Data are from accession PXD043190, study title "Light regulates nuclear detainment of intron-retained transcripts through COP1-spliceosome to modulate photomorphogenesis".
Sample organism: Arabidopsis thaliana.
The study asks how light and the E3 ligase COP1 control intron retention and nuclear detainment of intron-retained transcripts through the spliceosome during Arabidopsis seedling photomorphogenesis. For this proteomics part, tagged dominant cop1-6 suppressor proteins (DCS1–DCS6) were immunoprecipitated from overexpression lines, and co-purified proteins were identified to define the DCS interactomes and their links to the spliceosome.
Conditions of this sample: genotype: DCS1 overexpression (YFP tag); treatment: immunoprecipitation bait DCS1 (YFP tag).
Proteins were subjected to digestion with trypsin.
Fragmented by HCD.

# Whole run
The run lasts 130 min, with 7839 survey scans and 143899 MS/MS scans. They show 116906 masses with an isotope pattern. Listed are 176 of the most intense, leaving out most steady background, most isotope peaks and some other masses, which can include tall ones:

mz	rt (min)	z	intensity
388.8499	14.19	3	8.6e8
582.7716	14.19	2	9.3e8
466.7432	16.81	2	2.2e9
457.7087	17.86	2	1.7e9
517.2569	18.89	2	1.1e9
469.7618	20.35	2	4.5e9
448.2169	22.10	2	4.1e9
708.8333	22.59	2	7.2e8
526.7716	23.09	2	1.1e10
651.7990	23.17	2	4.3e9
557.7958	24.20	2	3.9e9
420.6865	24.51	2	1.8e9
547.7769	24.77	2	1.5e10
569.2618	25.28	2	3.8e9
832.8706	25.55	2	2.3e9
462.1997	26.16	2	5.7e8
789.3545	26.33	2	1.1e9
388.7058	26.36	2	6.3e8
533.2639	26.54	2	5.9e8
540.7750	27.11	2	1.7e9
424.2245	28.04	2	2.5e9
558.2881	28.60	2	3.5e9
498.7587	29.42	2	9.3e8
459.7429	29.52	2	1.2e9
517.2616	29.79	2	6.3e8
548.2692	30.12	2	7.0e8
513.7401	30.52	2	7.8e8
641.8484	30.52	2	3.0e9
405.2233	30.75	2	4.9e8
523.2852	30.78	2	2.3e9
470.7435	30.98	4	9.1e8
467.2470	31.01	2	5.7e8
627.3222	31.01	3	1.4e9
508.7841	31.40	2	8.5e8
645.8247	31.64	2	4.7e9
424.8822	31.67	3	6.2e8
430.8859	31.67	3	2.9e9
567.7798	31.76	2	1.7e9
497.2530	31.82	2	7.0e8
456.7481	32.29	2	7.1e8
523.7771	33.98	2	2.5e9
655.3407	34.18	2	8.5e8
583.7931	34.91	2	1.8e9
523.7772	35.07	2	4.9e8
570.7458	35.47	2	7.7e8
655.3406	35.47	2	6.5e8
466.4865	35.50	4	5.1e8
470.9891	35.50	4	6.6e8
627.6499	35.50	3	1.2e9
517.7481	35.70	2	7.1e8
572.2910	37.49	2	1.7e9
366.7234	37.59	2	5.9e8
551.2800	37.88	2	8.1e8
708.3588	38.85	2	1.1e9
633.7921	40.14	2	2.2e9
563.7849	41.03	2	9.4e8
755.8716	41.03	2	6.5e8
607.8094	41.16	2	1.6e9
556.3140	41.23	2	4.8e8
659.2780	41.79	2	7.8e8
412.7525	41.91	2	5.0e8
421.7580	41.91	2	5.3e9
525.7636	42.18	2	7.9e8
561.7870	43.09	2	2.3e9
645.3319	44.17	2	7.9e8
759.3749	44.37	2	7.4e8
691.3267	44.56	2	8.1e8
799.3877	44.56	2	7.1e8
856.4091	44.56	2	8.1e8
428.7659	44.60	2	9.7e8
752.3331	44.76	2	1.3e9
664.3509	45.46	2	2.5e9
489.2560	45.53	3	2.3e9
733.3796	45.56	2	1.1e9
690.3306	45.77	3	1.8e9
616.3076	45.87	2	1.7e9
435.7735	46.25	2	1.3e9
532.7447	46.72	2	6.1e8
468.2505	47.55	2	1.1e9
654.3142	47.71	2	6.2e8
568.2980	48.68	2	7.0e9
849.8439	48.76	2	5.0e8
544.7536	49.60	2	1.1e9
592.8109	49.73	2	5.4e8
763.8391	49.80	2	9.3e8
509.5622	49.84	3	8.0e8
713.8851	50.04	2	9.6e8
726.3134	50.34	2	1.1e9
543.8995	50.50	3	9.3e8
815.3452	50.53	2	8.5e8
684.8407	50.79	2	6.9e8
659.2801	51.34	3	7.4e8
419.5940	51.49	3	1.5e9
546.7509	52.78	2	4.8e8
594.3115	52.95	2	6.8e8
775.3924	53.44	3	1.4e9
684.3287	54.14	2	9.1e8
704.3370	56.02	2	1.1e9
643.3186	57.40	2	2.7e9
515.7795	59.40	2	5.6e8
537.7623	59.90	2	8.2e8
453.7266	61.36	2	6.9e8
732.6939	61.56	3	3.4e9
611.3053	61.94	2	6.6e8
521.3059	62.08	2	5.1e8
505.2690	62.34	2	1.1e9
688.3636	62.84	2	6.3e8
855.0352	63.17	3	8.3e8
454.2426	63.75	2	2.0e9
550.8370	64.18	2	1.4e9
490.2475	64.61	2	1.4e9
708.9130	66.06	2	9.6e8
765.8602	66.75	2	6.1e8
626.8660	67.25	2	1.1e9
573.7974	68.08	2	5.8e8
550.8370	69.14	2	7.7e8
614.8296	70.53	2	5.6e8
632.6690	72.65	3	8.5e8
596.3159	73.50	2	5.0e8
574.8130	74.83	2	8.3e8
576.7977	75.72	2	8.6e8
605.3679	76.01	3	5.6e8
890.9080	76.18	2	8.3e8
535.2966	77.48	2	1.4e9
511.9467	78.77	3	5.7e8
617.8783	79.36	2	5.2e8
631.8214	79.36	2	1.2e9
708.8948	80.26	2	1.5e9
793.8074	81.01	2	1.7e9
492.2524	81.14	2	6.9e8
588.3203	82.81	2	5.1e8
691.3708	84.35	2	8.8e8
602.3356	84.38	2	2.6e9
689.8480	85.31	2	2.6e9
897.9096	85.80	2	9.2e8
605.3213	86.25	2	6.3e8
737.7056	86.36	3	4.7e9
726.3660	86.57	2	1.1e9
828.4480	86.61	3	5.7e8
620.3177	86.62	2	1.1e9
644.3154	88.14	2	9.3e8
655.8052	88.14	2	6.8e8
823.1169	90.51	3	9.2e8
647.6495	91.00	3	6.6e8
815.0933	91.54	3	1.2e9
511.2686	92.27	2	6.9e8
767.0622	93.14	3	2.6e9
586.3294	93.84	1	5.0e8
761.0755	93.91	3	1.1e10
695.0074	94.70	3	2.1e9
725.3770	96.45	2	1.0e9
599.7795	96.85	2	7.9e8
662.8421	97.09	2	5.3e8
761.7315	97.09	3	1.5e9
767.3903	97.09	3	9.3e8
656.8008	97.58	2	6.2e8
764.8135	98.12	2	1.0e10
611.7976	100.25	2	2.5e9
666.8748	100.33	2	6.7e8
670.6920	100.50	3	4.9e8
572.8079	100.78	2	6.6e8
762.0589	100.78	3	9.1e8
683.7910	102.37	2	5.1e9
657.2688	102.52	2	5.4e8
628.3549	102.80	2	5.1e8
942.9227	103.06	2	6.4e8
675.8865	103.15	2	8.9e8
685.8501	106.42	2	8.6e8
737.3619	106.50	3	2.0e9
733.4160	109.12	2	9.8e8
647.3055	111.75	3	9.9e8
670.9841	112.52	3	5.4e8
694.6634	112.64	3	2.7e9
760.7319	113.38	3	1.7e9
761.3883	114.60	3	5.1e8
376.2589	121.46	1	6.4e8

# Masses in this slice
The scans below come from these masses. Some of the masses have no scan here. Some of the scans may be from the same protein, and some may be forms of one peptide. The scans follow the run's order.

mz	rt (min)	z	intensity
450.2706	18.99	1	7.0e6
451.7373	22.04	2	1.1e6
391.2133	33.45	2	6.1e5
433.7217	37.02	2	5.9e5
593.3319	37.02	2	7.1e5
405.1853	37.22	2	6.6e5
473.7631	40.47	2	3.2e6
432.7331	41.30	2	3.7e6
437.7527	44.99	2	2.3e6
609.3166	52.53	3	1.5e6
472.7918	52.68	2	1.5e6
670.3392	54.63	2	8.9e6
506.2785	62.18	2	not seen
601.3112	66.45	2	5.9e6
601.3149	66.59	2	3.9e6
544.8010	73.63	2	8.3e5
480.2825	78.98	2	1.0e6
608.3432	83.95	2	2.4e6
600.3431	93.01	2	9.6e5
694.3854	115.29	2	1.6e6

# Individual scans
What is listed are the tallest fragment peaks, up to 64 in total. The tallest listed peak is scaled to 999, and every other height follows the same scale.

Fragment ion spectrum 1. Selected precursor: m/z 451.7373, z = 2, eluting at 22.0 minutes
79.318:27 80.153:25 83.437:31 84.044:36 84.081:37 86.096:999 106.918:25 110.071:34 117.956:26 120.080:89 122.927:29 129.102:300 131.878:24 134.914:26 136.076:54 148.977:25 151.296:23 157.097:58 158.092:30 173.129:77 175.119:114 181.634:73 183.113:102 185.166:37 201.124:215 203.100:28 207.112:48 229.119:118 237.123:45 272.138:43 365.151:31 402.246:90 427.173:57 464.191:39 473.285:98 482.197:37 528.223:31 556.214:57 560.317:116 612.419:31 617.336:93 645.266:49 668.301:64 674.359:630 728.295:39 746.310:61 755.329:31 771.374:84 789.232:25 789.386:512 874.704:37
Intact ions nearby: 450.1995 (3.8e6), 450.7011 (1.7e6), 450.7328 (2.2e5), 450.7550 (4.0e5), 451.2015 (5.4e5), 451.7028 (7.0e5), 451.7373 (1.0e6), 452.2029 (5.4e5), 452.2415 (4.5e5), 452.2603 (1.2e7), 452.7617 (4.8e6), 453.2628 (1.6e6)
Ranked matches:
- IDGGSALNR (0.99)
Annotated peaks: imm(L/I) at 86.096, y7 at 674.359, y8 at 789.386, a2 at 201.124, b2 at 229.119, y5 at 560.317, y1 at 175.119, y4 at 473.285, y6 at 617.336, y3 at 402.246, y8-H2O at 771.374, y2-NH3 at 272.138, y1-NH3 at 158.092

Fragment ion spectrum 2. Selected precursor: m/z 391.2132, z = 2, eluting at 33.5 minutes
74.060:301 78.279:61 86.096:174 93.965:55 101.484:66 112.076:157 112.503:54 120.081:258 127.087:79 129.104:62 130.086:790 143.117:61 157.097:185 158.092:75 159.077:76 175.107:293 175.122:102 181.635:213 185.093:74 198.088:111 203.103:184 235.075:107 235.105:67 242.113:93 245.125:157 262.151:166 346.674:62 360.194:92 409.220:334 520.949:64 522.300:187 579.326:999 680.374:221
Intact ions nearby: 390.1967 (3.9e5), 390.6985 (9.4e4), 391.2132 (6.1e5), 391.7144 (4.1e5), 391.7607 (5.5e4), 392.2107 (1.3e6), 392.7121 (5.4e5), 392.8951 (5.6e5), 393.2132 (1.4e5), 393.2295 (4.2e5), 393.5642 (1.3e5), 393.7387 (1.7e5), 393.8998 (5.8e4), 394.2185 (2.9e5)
Ranked matches:
- TTGLFSR (0.99)
Annotated peaks: y5 at 579.326, y3 at 409.220, a1 at 74.060, a2 at 175.107, imm(F) at 120.081, y6 at 680.374, y4 at 522.300, b2 at 203.103, imm(L/I) at 86.096, y2 at 262.151, y2-NH3 at 245.125, y1 at 175.122, b3-H2O at 242.113, int(TG) at 159.077, y1-NH3 at 158.092, b2-H2O at 185.093

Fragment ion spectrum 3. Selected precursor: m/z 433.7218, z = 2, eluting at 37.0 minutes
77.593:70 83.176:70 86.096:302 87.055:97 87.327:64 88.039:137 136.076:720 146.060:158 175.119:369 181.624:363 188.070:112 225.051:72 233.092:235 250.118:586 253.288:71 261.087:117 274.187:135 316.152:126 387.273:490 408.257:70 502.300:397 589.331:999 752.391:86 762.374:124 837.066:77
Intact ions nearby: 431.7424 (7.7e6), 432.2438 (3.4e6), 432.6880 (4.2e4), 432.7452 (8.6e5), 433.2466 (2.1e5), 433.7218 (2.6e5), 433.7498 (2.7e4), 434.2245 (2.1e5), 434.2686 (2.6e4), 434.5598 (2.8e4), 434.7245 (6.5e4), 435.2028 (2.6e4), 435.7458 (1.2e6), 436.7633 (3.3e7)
Ranked matches:
- NYSDLVR (0.99)
Annotated peaks: y5 at 589.331, imm(Y) at 136.076, a2 at 250.118, y3 at 387.273, y4 at 502.300, y1 at 175.119, imm(L/I) at 86.096, imm(D) at 88.039, y2 at 274.187, int(SDL) at 316.152, b2-NH3 at 261.087, a1 at 87.055, y6 at 752.391

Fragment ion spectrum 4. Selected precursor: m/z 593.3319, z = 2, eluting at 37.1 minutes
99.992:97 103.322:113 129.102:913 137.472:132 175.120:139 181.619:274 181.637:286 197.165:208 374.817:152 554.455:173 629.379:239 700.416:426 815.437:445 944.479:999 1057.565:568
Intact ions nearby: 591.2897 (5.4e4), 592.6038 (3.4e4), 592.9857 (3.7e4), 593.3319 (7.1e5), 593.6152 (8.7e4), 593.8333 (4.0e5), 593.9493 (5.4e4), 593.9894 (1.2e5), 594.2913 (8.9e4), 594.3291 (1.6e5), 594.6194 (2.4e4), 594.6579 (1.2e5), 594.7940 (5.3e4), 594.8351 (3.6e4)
Ranked matches:
- KIEDAVNAAVR (0.99)
Annotated peaks: y9 at 944.479, y10 at 1057.565, y8 at 815.437, y7 at 700.416, y6 at 629.379, y1 at 175.120

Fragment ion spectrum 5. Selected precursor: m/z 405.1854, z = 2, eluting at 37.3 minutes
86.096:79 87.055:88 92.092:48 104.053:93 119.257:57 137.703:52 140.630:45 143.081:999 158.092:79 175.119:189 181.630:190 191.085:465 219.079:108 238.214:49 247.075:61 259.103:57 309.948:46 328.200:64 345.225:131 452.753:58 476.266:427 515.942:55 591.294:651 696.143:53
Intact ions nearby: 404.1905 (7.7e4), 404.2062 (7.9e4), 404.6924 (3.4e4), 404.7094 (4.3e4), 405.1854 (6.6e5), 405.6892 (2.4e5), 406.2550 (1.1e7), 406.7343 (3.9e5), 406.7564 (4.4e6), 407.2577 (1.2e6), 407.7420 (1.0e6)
Ranked matches:
- SMDMGLR (0.95)
Annotated peaks: y5 at 591.294, a2 at 191.085, y4 at 476.266, y1 at 175.119, y3 at 345.225, b2 at 219.079, imm(M) at 104.053, imm(L/I) at 86.096, y1-NH3 at 158.092, y3-NH3 at 328.200, int(MD) at 247.075

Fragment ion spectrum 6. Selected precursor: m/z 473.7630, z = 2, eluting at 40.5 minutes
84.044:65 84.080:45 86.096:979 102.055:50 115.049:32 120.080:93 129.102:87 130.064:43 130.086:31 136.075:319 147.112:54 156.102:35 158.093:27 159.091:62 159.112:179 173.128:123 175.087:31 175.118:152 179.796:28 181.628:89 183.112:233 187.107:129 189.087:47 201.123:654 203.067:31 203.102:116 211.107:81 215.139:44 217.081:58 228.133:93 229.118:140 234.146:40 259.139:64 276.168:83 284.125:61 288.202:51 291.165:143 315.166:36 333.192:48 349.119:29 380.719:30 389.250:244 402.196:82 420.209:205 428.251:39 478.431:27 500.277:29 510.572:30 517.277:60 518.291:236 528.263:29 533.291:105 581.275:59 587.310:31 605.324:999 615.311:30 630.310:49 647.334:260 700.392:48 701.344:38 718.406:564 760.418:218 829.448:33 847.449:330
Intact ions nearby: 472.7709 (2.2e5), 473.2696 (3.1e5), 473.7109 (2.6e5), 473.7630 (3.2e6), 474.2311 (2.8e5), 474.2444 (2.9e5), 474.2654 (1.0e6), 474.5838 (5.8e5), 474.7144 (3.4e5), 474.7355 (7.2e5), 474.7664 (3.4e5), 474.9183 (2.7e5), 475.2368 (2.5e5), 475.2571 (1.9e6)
Ranked matches:
- EVISEITR (0.99)
Annotated peaks: y5 at 605.324, imm(L/I) at 86.096, a2 at 201.123, y6 at 718.406, y3 at 389.250, y4 at 518.291, y1 at 175.118, b2 at 229.118, y2 at 276.168, b2-H2O at 211.107, imm(E-H2O) at 84.044, y2-NH3 at 259.139, int(SE) at 217.081, a1 at 102.055, y6-H2O at 700.392, int(SE-CO) at 189.087, int(IT) at 215.139, y5-H2O at 587.310, y4-H2O at 500.277, y1-NH3 at 158.093

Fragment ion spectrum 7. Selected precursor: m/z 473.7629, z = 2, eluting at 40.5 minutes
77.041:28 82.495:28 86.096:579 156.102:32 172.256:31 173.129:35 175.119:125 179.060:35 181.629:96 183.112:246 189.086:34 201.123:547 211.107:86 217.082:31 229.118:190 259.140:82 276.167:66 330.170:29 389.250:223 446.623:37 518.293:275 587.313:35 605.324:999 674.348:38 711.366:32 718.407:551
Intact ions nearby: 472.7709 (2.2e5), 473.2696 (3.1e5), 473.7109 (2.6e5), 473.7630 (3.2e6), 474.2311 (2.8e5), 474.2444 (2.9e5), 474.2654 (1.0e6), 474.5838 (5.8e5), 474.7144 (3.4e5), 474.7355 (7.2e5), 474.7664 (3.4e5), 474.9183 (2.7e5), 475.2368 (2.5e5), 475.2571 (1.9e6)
The same precursor as scan 6 and at about the same time. Recurring here: scan 6's b2, y1, y2, y3, y4, y5 and y6.
Ranked matches:
- EVISEITR (0.99)
Annotated peaks: y5 at 605.324, imm(L/I) at 86.096, y6 at 718.407, a2 at 201.123, y4 at 518.293, y3 at 389.250, b2 at 229.118, y1 at 175.119, b2-H2O at 211.107, y2-NH3 at 259.140, y2 at 276.167, y5-H2O at 587.313, int(SE-CO) at 189.086, int(SE) at 217.082

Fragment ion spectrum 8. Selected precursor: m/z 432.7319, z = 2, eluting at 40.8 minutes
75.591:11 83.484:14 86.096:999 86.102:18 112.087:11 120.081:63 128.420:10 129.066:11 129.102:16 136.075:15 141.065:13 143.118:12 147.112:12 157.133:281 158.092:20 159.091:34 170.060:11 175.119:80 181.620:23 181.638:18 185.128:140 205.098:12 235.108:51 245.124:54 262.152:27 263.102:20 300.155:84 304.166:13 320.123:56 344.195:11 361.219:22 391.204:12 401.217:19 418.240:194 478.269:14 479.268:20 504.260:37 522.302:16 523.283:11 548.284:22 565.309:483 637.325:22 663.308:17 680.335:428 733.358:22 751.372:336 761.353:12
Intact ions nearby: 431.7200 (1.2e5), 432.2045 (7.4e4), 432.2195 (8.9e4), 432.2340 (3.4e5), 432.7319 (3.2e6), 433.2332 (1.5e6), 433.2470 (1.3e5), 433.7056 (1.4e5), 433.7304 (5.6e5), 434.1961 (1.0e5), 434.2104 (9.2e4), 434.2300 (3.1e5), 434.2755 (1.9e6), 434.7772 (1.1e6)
Ranked matches:
- IADFGVSR (0.99)
Annotated peaks: imm(L/I) at 86.096, y5 at 565.309, y6 at 680.335, y7 at 751.372, a2 at 157.133, y4 at 418.240, b2 at 185.128, b3 at 300.155, y1 at 175.119, imm(F) at 120.081, int(DFG) at 320.123, y2-NH3 at 245.124, int(DF-CO) at 235.108, y2 at 262.152, y7-H2O at 733.358, y3 at 361.219, y5-NH3 at 548.284, y1-NH3 at 158.092, int(DF) at 263.102, y4-NH3 at 401.217, y6-NH3 at 663.308, int(FGV) at 304.166, int(FG) at 205.098, imm(R-NH3) at 112.087, y3-NH3 at 344.195

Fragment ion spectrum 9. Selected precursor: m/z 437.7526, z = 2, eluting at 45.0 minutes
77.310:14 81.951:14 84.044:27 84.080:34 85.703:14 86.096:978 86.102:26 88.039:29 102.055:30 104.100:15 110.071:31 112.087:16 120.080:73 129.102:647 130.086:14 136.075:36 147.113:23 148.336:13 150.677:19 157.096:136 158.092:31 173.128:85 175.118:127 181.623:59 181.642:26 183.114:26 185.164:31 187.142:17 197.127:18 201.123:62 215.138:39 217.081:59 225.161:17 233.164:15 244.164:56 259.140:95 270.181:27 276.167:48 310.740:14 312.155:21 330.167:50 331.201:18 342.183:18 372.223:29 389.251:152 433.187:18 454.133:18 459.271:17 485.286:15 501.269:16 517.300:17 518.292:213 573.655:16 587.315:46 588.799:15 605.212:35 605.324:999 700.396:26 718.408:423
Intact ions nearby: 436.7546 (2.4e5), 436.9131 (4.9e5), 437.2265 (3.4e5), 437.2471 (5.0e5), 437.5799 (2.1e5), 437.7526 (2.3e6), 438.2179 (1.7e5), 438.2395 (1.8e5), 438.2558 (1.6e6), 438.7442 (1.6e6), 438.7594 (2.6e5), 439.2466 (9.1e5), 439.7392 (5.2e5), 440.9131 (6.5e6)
Ranked matches:
- GVISEITR (0.99)
Annotated peaks: y5 at 605.324, imm(L/I) at 86.096, a2 at 129.102, y6 at 718.408, y4 at 518.292, y3 at 389.251, b2 at 157.096, y1 at 175.118, y2-NH3 at 259.140, int(IS-CO) at 173.128, int(IS) at 201.123, int(SE) at 217.081, int(ISE) at 330.167, y2 at 276.167, y5-H2O at 587.315, int(IT) at 215.138, y1-NH3 at 158.092, imm(E) at 102.055, y3-NH3 at 372.223, imm(E-H2O) at 84.044, b3 at 270.181, int(IS-H2O) at 183.114, int(ISE-H2O) at 312.155, int(IT-H2O) at 197.127, int(IT-CO) at 187.142, imm(R-NH3) at 112.087, y4-NH3 at 501.269

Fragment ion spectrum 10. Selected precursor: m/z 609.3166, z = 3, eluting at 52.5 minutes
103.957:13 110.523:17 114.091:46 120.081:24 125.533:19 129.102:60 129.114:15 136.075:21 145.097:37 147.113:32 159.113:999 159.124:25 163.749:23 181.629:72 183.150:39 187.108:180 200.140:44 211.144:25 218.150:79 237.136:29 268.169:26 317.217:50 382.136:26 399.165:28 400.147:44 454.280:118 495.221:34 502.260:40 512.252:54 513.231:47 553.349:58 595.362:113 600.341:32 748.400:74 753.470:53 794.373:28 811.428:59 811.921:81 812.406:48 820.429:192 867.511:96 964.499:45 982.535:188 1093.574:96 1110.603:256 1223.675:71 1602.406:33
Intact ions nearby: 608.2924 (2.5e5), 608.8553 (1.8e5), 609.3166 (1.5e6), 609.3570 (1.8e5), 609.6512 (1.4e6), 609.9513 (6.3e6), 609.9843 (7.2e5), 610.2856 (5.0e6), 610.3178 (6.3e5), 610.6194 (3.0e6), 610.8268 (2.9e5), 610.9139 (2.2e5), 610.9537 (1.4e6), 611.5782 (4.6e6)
Ranked matches:
- SVGSGTNIQDNSLVHVAK (0.99)
Annotated peaks: y3²⁺ at 159.113, y10 at 1110.603, y16²⁺ at 820.429, y9 at 982.535, b2 at 187.108, y4 at 454.280, y8 at 867.511, y10-NH3 at 1093.574, y16-NH3²⁺ at 811.921, y2 at 218.150, y14²⁺ at 748.400, y11 at 1223.675, y1-H2O at 129.102, y16-H2O²⁺ at 811.428, y5 at 553.349, y7 at 753.470, y3 at 317.217, y2-H2O at 200.140, y1 at 147.113, int(VH) at 237.136

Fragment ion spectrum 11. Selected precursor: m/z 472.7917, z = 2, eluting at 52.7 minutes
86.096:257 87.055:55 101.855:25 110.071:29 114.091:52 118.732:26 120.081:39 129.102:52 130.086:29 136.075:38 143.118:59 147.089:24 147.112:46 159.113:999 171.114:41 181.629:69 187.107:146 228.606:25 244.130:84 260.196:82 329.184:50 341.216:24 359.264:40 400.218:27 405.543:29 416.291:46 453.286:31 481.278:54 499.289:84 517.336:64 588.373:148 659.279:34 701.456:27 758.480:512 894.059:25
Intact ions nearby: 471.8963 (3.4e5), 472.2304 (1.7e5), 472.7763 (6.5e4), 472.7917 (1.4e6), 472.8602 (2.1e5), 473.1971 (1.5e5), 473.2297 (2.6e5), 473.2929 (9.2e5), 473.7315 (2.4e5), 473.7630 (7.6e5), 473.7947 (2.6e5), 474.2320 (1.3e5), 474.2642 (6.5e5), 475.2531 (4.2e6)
Ranked matches:
- SVGLATGVIK (0.99)
Annotated peaks: a2 at 159.113, y8 at 758.480, imm(L/I) at 86.096, y6 at 588.373, b2 at 187.107, b3 at 244.130, y2 at 260.196, y5 at 517.336, int(GL-CO) at 143.118, y1-H2O at 129.102, int(ATGV) at 329.184, y4 at 416.291, y1 at 147.112, int(GL) at 171.114, y3 at 359.264, y1-NH3 at 130.086, y7 at 701.456, int(VGLA) at 341.216

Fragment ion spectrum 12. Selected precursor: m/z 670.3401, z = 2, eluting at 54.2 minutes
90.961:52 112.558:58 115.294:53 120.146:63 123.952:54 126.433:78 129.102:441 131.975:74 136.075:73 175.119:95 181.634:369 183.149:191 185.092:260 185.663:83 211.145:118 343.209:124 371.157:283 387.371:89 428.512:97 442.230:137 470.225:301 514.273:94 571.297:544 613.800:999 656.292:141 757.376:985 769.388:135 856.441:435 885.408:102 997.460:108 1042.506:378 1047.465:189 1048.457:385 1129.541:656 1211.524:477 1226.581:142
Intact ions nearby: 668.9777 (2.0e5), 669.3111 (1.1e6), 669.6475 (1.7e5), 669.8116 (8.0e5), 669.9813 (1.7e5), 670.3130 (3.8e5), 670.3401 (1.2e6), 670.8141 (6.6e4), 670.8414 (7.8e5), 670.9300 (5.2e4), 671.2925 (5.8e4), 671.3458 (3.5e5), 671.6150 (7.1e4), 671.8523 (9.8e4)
Ranked matches:
- IPSGEVWGGNPAR (0.99)
Annotated peaks: y12²⁺ at 613.800, y7 at 757.376, y11 at 1129.541, y6 at 571.297, y8 at 856.441, y10 at 1042.506, int(PSGEV) at 470.225, int(PSGE) at 371.157, int(PS) at 185.092, a2 at 183.149, y12 at 1226.581, b7 at 769.388, y3 at 343.209, b2 at 211.145, y1 at 175.119, y5 at 514.273

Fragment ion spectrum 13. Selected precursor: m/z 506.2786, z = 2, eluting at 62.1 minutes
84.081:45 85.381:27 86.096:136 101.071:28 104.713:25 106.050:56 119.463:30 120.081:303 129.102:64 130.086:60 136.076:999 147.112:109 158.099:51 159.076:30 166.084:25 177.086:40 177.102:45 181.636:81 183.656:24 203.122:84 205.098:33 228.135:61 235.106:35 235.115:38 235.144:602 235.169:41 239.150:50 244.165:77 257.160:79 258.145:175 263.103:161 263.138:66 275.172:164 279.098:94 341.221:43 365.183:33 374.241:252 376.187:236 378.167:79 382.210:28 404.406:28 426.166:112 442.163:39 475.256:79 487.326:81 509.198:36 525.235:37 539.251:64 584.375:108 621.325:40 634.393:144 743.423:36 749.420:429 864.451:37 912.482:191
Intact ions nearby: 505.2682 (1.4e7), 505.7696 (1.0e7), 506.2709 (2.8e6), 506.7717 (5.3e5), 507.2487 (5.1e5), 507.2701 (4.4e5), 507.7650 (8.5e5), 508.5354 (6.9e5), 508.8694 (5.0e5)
Ranked matches:
- VYDFIVQK (0.99)
Annotated peaks: imm(Y) at 136.076, a2 at 235.144, y6 at 749.420, imm(F) at 120.081, y3 at 374.241, int(DFI) at 376.187, y7 at 912.482, y2-NH3 at 258.145, y2 at 275.172, int(DF) at 263.103, y5 at 634.393, imm(L/I) at 86.096, int(YDF) at 426.166, y1 at 147.112, int(YD) at 279.098, y4 at 487.326, b3 at 378.167, int(DFIV) at 475.256, y2-H2O at 257.160, y4²⁺ at 244.165, b2 at 263.138, y1-H2O at 129.102, int(YDFI) at 539.251, int(VQ) at 228.135, y1-NH3 at 130.086, imm(K-NH3) at 84.081, int(IVQ) at 341.221, b4 at 525.235, imm(Q) at 101.071

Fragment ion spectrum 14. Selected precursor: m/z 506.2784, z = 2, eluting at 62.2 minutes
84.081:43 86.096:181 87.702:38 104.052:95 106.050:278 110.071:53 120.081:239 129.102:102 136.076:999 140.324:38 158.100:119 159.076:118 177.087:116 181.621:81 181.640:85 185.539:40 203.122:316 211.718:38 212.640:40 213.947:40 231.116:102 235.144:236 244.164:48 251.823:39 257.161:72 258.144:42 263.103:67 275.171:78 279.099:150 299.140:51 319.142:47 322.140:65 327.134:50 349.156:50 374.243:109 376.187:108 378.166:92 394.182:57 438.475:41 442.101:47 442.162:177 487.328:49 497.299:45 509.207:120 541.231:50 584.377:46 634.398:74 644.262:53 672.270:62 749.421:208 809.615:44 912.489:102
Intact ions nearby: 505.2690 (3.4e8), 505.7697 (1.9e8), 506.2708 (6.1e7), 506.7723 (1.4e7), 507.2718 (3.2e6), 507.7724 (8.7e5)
The same precursor as scan 13 and at about the same time. Recurring here: scan 13's b3, y2, y3, y4, y4²⁺, y5, y6 and y7.
Ranked matches:
- VYDFIVQK (0.99)
Annotated peaks: imm(Y) at 136.076, imm(F) at 120.081, a2 at 235.144, y6 at 749.421, imm(L/I) at 86.096, int(YD) at 279.099, y3 at 374.243, int(DFI) at 376.187, y1-H2O at 129.102, y7 at 912.489, b3 at 378.166, y2 at 275.171, y5 at 634.398, y2-H2O at 257.161, int(DF) at 263.103, y4 at 487.328, y4²⁺ at 244.164, imm(K-NH3) at 84.081, y2-NH3 at 258.144

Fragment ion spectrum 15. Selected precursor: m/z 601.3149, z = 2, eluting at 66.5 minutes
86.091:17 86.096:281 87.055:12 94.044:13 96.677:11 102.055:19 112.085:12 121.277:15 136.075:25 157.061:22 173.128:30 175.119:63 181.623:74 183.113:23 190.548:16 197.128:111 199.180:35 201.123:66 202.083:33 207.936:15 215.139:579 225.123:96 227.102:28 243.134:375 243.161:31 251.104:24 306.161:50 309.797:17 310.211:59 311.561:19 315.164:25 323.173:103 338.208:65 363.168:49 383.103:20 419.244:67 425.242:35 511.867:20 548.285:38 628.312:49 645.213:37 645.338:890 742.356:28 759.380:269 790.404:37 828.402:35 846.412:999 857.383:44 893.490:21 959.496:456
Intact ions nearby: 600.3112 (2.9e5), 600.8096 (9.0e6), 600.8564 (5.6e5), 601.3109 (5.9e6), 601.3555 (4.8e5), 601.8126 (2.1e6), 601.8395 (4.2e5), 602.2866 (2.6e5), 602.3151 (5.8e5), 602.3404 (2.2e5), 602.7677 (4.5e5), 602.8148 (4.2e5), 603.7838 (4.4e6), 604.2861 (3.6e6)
Ranked matches:
- ELISNPELMR (0.99)
Annotated peaks: y7 at 846.412, y5 at 645.338, a2 at 215.139, y8 at 959.496, b2 at 243.134, imm(L/I) at 86.096, y6 at 759.380, y5²⁺ at 323.173, b2-H2O at 225.123, y3 at 419.244, int(IS) at 201.123, b3-H2O at 338.208, y1 at 175.119, y2 at 306.161, y5-NH3 at 628.312, y4 at 548.285, b4-H2O at 425.242, y7-H2O at 828.402, int(SN) at 202.083, int(IS-CO) at 173.128, y6-NH3 at 742.356, int(PE) at 227.102, int(ISN) at 315.164, int(IS-H2O) at 183.113, a1 at 102.055, imm(R-NH3) at 112.085, imm(N) at 87.055

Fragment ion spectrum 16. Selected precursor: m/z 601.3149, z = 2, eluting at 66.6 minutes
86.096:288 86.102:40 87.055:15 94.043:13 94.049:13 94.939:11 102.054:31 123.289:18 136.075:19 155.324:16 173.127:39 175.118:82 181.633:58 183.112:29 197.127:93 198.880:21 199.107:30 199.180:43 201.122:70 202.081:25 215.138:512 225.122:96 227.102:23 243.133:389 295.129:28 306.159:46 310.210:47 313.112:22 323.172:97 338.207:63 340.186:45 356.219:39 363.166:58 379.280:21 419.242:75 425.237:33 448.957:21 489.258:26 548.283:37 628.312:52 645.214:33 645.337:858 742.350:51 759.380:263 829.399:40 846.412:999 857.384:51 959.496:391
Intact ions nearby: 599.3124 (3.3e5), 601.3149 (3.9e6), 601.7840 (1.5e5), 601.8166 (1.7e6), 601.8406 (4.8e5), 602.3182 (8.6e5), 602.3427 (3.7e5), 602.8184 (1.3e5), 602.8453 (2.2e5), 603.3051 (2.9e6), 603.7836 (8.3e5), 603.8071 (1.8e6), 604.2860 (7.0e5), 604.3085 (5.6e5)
The same precursor as scan 15 and at about the same time. Shared peaks include that scan's y2, y3, y4, y5, y5²⁺, y6, y7 and y8.
Ranked matches:
- ELISNPELMR (0.99)
Annotated peaks: y7 at 846.412, y5 at 645.337, a2 at 215.138, y8 at 959.496, b2 at 243.133, imm(L/I) at 86.096, y6 at 759.380, y5²⁺ at 323.172, b2-H2O at 225.122, y1 at 175.118, y3 at 419.242, int(IS) at 201.122, b3-H2O at 338.207, y5-NH3 at 628.312, y6-NH3 at 742.350, y2 at 306.159, int(PEL) at 340.186, int(IS-CO) at 173.127, b3 at 356.219, y4 at 548.283, b4-H2O at 425.237, a1 at 102.054, int(PE-CO) at 199.107, int(IS-H2O) at 183.112, int(SN) at 202.081, int(PE) at 227.102, imm(N) at 87.055

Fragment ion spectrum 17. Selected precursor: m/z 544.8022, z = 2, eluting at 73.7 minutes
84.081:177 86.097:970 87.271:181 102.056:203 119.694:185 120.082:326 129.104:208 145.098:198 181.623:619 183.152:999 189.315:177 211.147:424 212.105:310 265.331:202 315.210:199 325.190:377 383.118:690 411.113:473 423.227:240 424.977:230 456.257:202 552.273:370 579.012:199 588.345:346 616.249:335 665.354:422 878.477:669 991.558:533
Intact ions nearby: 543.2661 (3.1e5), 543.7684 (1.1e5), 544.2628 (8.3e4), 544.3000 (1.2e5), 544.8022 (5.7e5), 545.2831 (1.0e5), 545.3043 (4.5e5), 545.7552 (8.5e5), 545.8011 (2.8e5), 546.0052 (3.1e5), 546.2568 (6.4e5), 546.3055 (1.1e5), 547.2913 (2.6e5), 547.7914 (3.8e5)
Ranked matches:
- PLNVIEFEK (0.99)
Annotated peaks: a2 at 183.152, imm(L/I) at 86.097, y7 at 878.477, y8 at 991.558, b2 at 211.147, y5 at 665.354, b3 at 325.190, y4 at 552.273, imm(F) at 120.082, y3 at 423.227, y1-H2O at 129.104, imm(E) at 102.056, imm(K-NH3) at 84.081

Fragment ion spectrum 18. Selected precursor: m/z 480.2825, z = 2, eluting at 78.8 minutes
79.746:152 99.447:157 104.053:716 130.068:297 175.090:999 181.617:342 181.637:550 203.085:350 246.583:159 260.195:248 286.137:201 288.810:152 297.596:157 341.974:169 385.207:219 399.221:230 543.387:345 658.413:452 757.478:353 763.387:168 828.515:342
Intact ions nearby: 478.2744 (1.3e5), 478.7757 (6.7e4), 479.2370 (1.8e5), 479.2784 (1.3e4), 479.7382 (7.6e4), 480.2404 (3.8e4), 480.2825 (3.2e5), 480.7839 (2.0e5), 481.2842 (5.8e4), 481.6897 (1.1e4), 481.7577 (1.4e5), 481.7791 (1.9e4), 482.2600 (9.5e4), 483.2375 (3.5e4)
Ranked matches:
- MAVDGLILK (0.99)
Annotated peaks: a2 at 175.090, imm(M) at 104.053, y6 at 658.413, y7 at 757.478, b2 at 203.085, y5 at 543.387, y8 at 828.515, y2 at 260.195, int(DGLI) at 399.221, int(VDGL) at 385.207, int(AVD) at 286.137

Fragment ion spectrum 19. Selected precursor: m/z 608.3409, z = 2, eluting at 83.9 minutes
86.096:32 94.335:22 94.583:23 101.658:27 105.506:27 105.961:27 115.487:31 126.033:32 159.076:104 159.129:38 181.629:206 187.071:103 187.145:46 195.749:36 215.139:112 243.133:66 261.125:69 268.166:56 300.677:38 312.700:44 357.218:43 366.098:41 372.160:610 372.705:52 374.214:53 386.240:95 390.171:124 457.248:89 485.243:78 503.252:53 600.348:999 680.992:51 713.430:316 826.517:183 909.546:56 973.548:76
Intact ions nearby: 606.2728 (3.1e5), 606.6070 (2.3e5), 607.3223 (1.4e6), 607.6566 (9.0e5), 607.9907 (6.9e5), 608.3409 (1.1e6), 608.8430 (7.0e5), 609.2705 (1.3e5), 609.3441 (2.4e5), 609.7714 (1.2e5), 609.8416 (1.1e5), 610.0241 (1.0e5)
Ranked matches:
- EIM[Oxidation]ILPIGASR (0.85)
Annotated peaks: y6 at 600.348, b3-H2O at 372.160, y7 at 713.430, y8 at 826.517, b3 at 390.171, a2 at 215.139, int(AS) at 159.076, b4-H2O at 485.243, y9 at 973.548, int(IM[Oxidation]) at 261.125, b2 at 243.133, int(PIG) at 268.166, y9-CH4SO at 909.546, int(IM[Oxidation]I) at 374.214, b4 at 503.252, y7²⁺ at 357.218, y6²⁺ at 300.677, imm(L/I) at 86.096

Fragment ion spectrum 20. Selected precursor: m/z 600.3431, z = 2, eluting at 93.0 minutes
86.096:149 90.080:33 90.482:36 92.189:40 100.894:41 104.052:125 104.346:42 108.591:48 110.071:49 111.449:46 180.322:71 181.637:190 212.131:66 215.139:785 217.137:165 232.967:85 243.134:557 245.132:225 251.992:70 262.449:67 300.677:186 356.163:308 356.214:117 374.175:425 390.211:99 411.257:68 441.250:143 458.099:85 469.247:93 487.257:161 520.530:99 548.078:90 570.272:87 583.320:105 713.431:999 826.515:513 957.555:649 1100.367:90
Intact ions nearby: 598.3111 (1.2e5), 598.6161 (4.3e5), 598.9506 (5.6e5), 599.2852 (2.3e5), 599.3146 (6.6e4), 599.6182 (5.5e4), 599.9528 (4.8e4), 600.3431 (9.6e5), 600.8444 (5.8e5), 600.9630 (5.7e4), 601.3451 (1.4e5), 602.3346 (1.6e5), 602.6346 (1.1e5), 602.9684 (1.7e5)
Against scan 19, this peptide measures about 16.00 Da lighter. The peaks in common include scan 19's b2, y6²⁺, y7 and y8. Shifted by that mass: scan 19's b3 to 374.175, b4 to 487.257, y9 to 957.555.
Ranked matches:
- EIMILPIGASR (0.99)
Annotated peaks: y7 at 713.431, a2 at 215.139, y9 at 957.555, b2 at 243.134, y8 at 826.515, b3 at 374.175, b3-H2O at 356.163, int(IM) at 245.132, y6²⁺ at 300.677, int(IM-CO) at 217.137, b4 at 487.257, imm(L/I) at 86.096, imm(M) at 104.052, y6-NH3 at 583.320, y4 at 390.211, b4-H2O at 469.247

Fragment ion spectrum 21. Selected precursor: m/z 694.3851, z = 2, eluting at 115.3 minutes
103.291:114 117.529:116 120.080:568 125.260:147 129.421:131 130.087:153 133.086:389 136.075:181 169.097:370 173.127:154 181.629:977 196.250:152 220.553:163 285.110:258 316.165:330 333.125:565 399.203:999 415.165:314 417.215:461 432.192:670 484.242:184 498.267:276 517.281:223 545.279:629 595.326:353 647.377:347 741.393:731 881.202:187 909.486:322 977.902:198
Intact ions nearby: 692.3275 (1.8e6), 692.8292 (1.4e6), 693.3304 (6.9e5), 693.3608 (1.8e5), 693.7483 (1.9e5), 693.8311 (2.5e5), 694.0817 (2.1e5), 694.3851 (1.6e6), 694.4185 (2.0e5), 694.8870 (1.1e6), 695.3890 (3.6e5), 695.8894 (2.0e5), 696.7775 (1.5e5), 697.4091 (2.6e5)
Ranked matches:
- ANM[Oxidation]VLPVPAFTVL (0.85)
Annotated peaks: b7 at 741.393, b4 at 432.192, b5 at 545.279, imm(F) at 120.080, b3 at 333.125, int(PAFT) at 417.215, y6 at 647.377, int(PAF) at 316.165, b9 at 909.486, b4-NH3 at 415.165, a5 at 517.281

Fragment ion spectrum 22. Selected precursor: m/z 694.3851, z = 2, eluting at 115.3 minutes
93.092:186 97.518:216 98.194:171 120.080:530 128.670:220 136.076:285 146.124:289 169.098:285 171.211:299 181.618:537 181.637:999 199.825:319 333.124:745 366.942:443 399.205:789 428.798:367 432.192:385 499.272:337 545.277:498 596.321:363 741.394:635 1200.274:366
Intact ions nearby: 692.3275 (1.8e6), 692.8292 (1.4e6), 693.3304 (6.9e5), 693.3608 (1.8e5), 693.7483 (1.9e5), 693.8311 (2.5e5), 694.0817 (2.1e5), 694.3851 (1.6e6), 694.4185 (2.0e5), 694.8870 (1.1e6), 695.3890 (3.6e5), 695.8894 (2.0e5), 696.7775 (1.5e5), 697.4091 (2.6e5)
The same precursor as scan 21 and at about the same time. Shared peaks include that scan's b3, b4, b5 and b7.
Ranked matches:
- ANM[Oxidation]VLPVPAFTVL (0.80)
Annotated peaks: b3 at 333.124, b7 at 741.394, imm(F) at 120.080, b5 at 545.277, b4 at 432.192

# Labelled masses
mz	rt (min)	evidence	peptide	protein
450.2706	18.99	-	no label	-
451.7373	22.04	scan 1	IDGGSALNR	VPS52 (or a close relative)
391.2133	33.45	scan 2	TTGLFSR	VPS52
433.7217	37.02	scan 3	NYSDLVR	MKK4
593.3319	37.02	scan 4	KIEDAVNAAVR	ENO3
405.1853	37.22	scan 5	SMDMGLR	VPS52 (or a close relative)
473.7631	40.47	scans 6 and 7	EVISEITR	Uncharacterized protein (A0A654FNG9)
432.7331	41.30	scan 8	IADFGVSR	MKK4 (or a close relative)
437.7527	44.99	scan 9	GVISEITR	a variant or close relative of Uncharacterized protein (A0A654FNG9)
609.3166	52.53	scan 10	SVGSGTNIQDNSLVHVAK	GAMMACA1
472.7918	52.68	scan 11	SVGLATGVIK	ENO3
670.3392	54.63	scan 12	IPSGEVWGGNPAR	GAMMACA1
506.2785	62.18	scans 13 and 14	VYDFIVQK	VPS52 (or a close relative)
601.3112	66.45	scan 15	ELISNPELMR	a variant or close relative of Uncharacterized protein (A0A654FNG9)
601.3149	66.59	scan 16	ELISNPELMR	a variant or close relative of Uncharacterized protein (A0A654FNG9)
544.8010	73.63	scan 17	PLNVIEFEK	GAMMACA1
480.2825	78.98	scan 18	MAVDGLILK	VPS52
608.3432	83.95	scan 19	EIM[Oxidation]ILPIGASR	ENO3
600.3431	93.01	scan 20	EIMILPIGASR	ENO3
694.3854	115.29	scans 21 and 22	ANM[Oxidation]VLPVPAFTVL	ENO3

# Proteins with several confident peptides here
- Scans 1, 2, 5, 13, 14 and 18: 5 peptides of Vacuolar protein sorting-associated protein 52 A (VPS52, Q94KD3). These scans cover residues 143-149, 230-237, 320-326, 527-535 and 680-688 of its 707 residues. 3 of the peptides could also come from a close relative.
- Scans 3 and 8: 2 peptides of Mitogen-activated protein kinase kinase 4 (MKK4, O80397). These scans cover residues 75-81 and 212-219 of its 366 residues. 1 of the peptides could also come from a close relative.
- Scans 4, 11, 19, 20 and 21: 4 peptides of Cytosolic enolase 3 (ENO3, Q9ZW34). These scans cover residues 15-25, 183-195, 209-219 and 428-437 of its 475 residues. Scan 22 may belong here too.
- Scans 6, 7, 9, 15 and 16: 3 peptides of Uncharacterized protein (AN1_LOCUS17829, A0A654FNG9) or of its close relatives.
- Scans 10, 12 and 17: 3 peptides of Gamma carbonic anhydrase 1, mitochondrial (GAMMACA1, Q9FWR5). These scans cover residues 93-110, 175-187 and 221-229 of its 275 residues.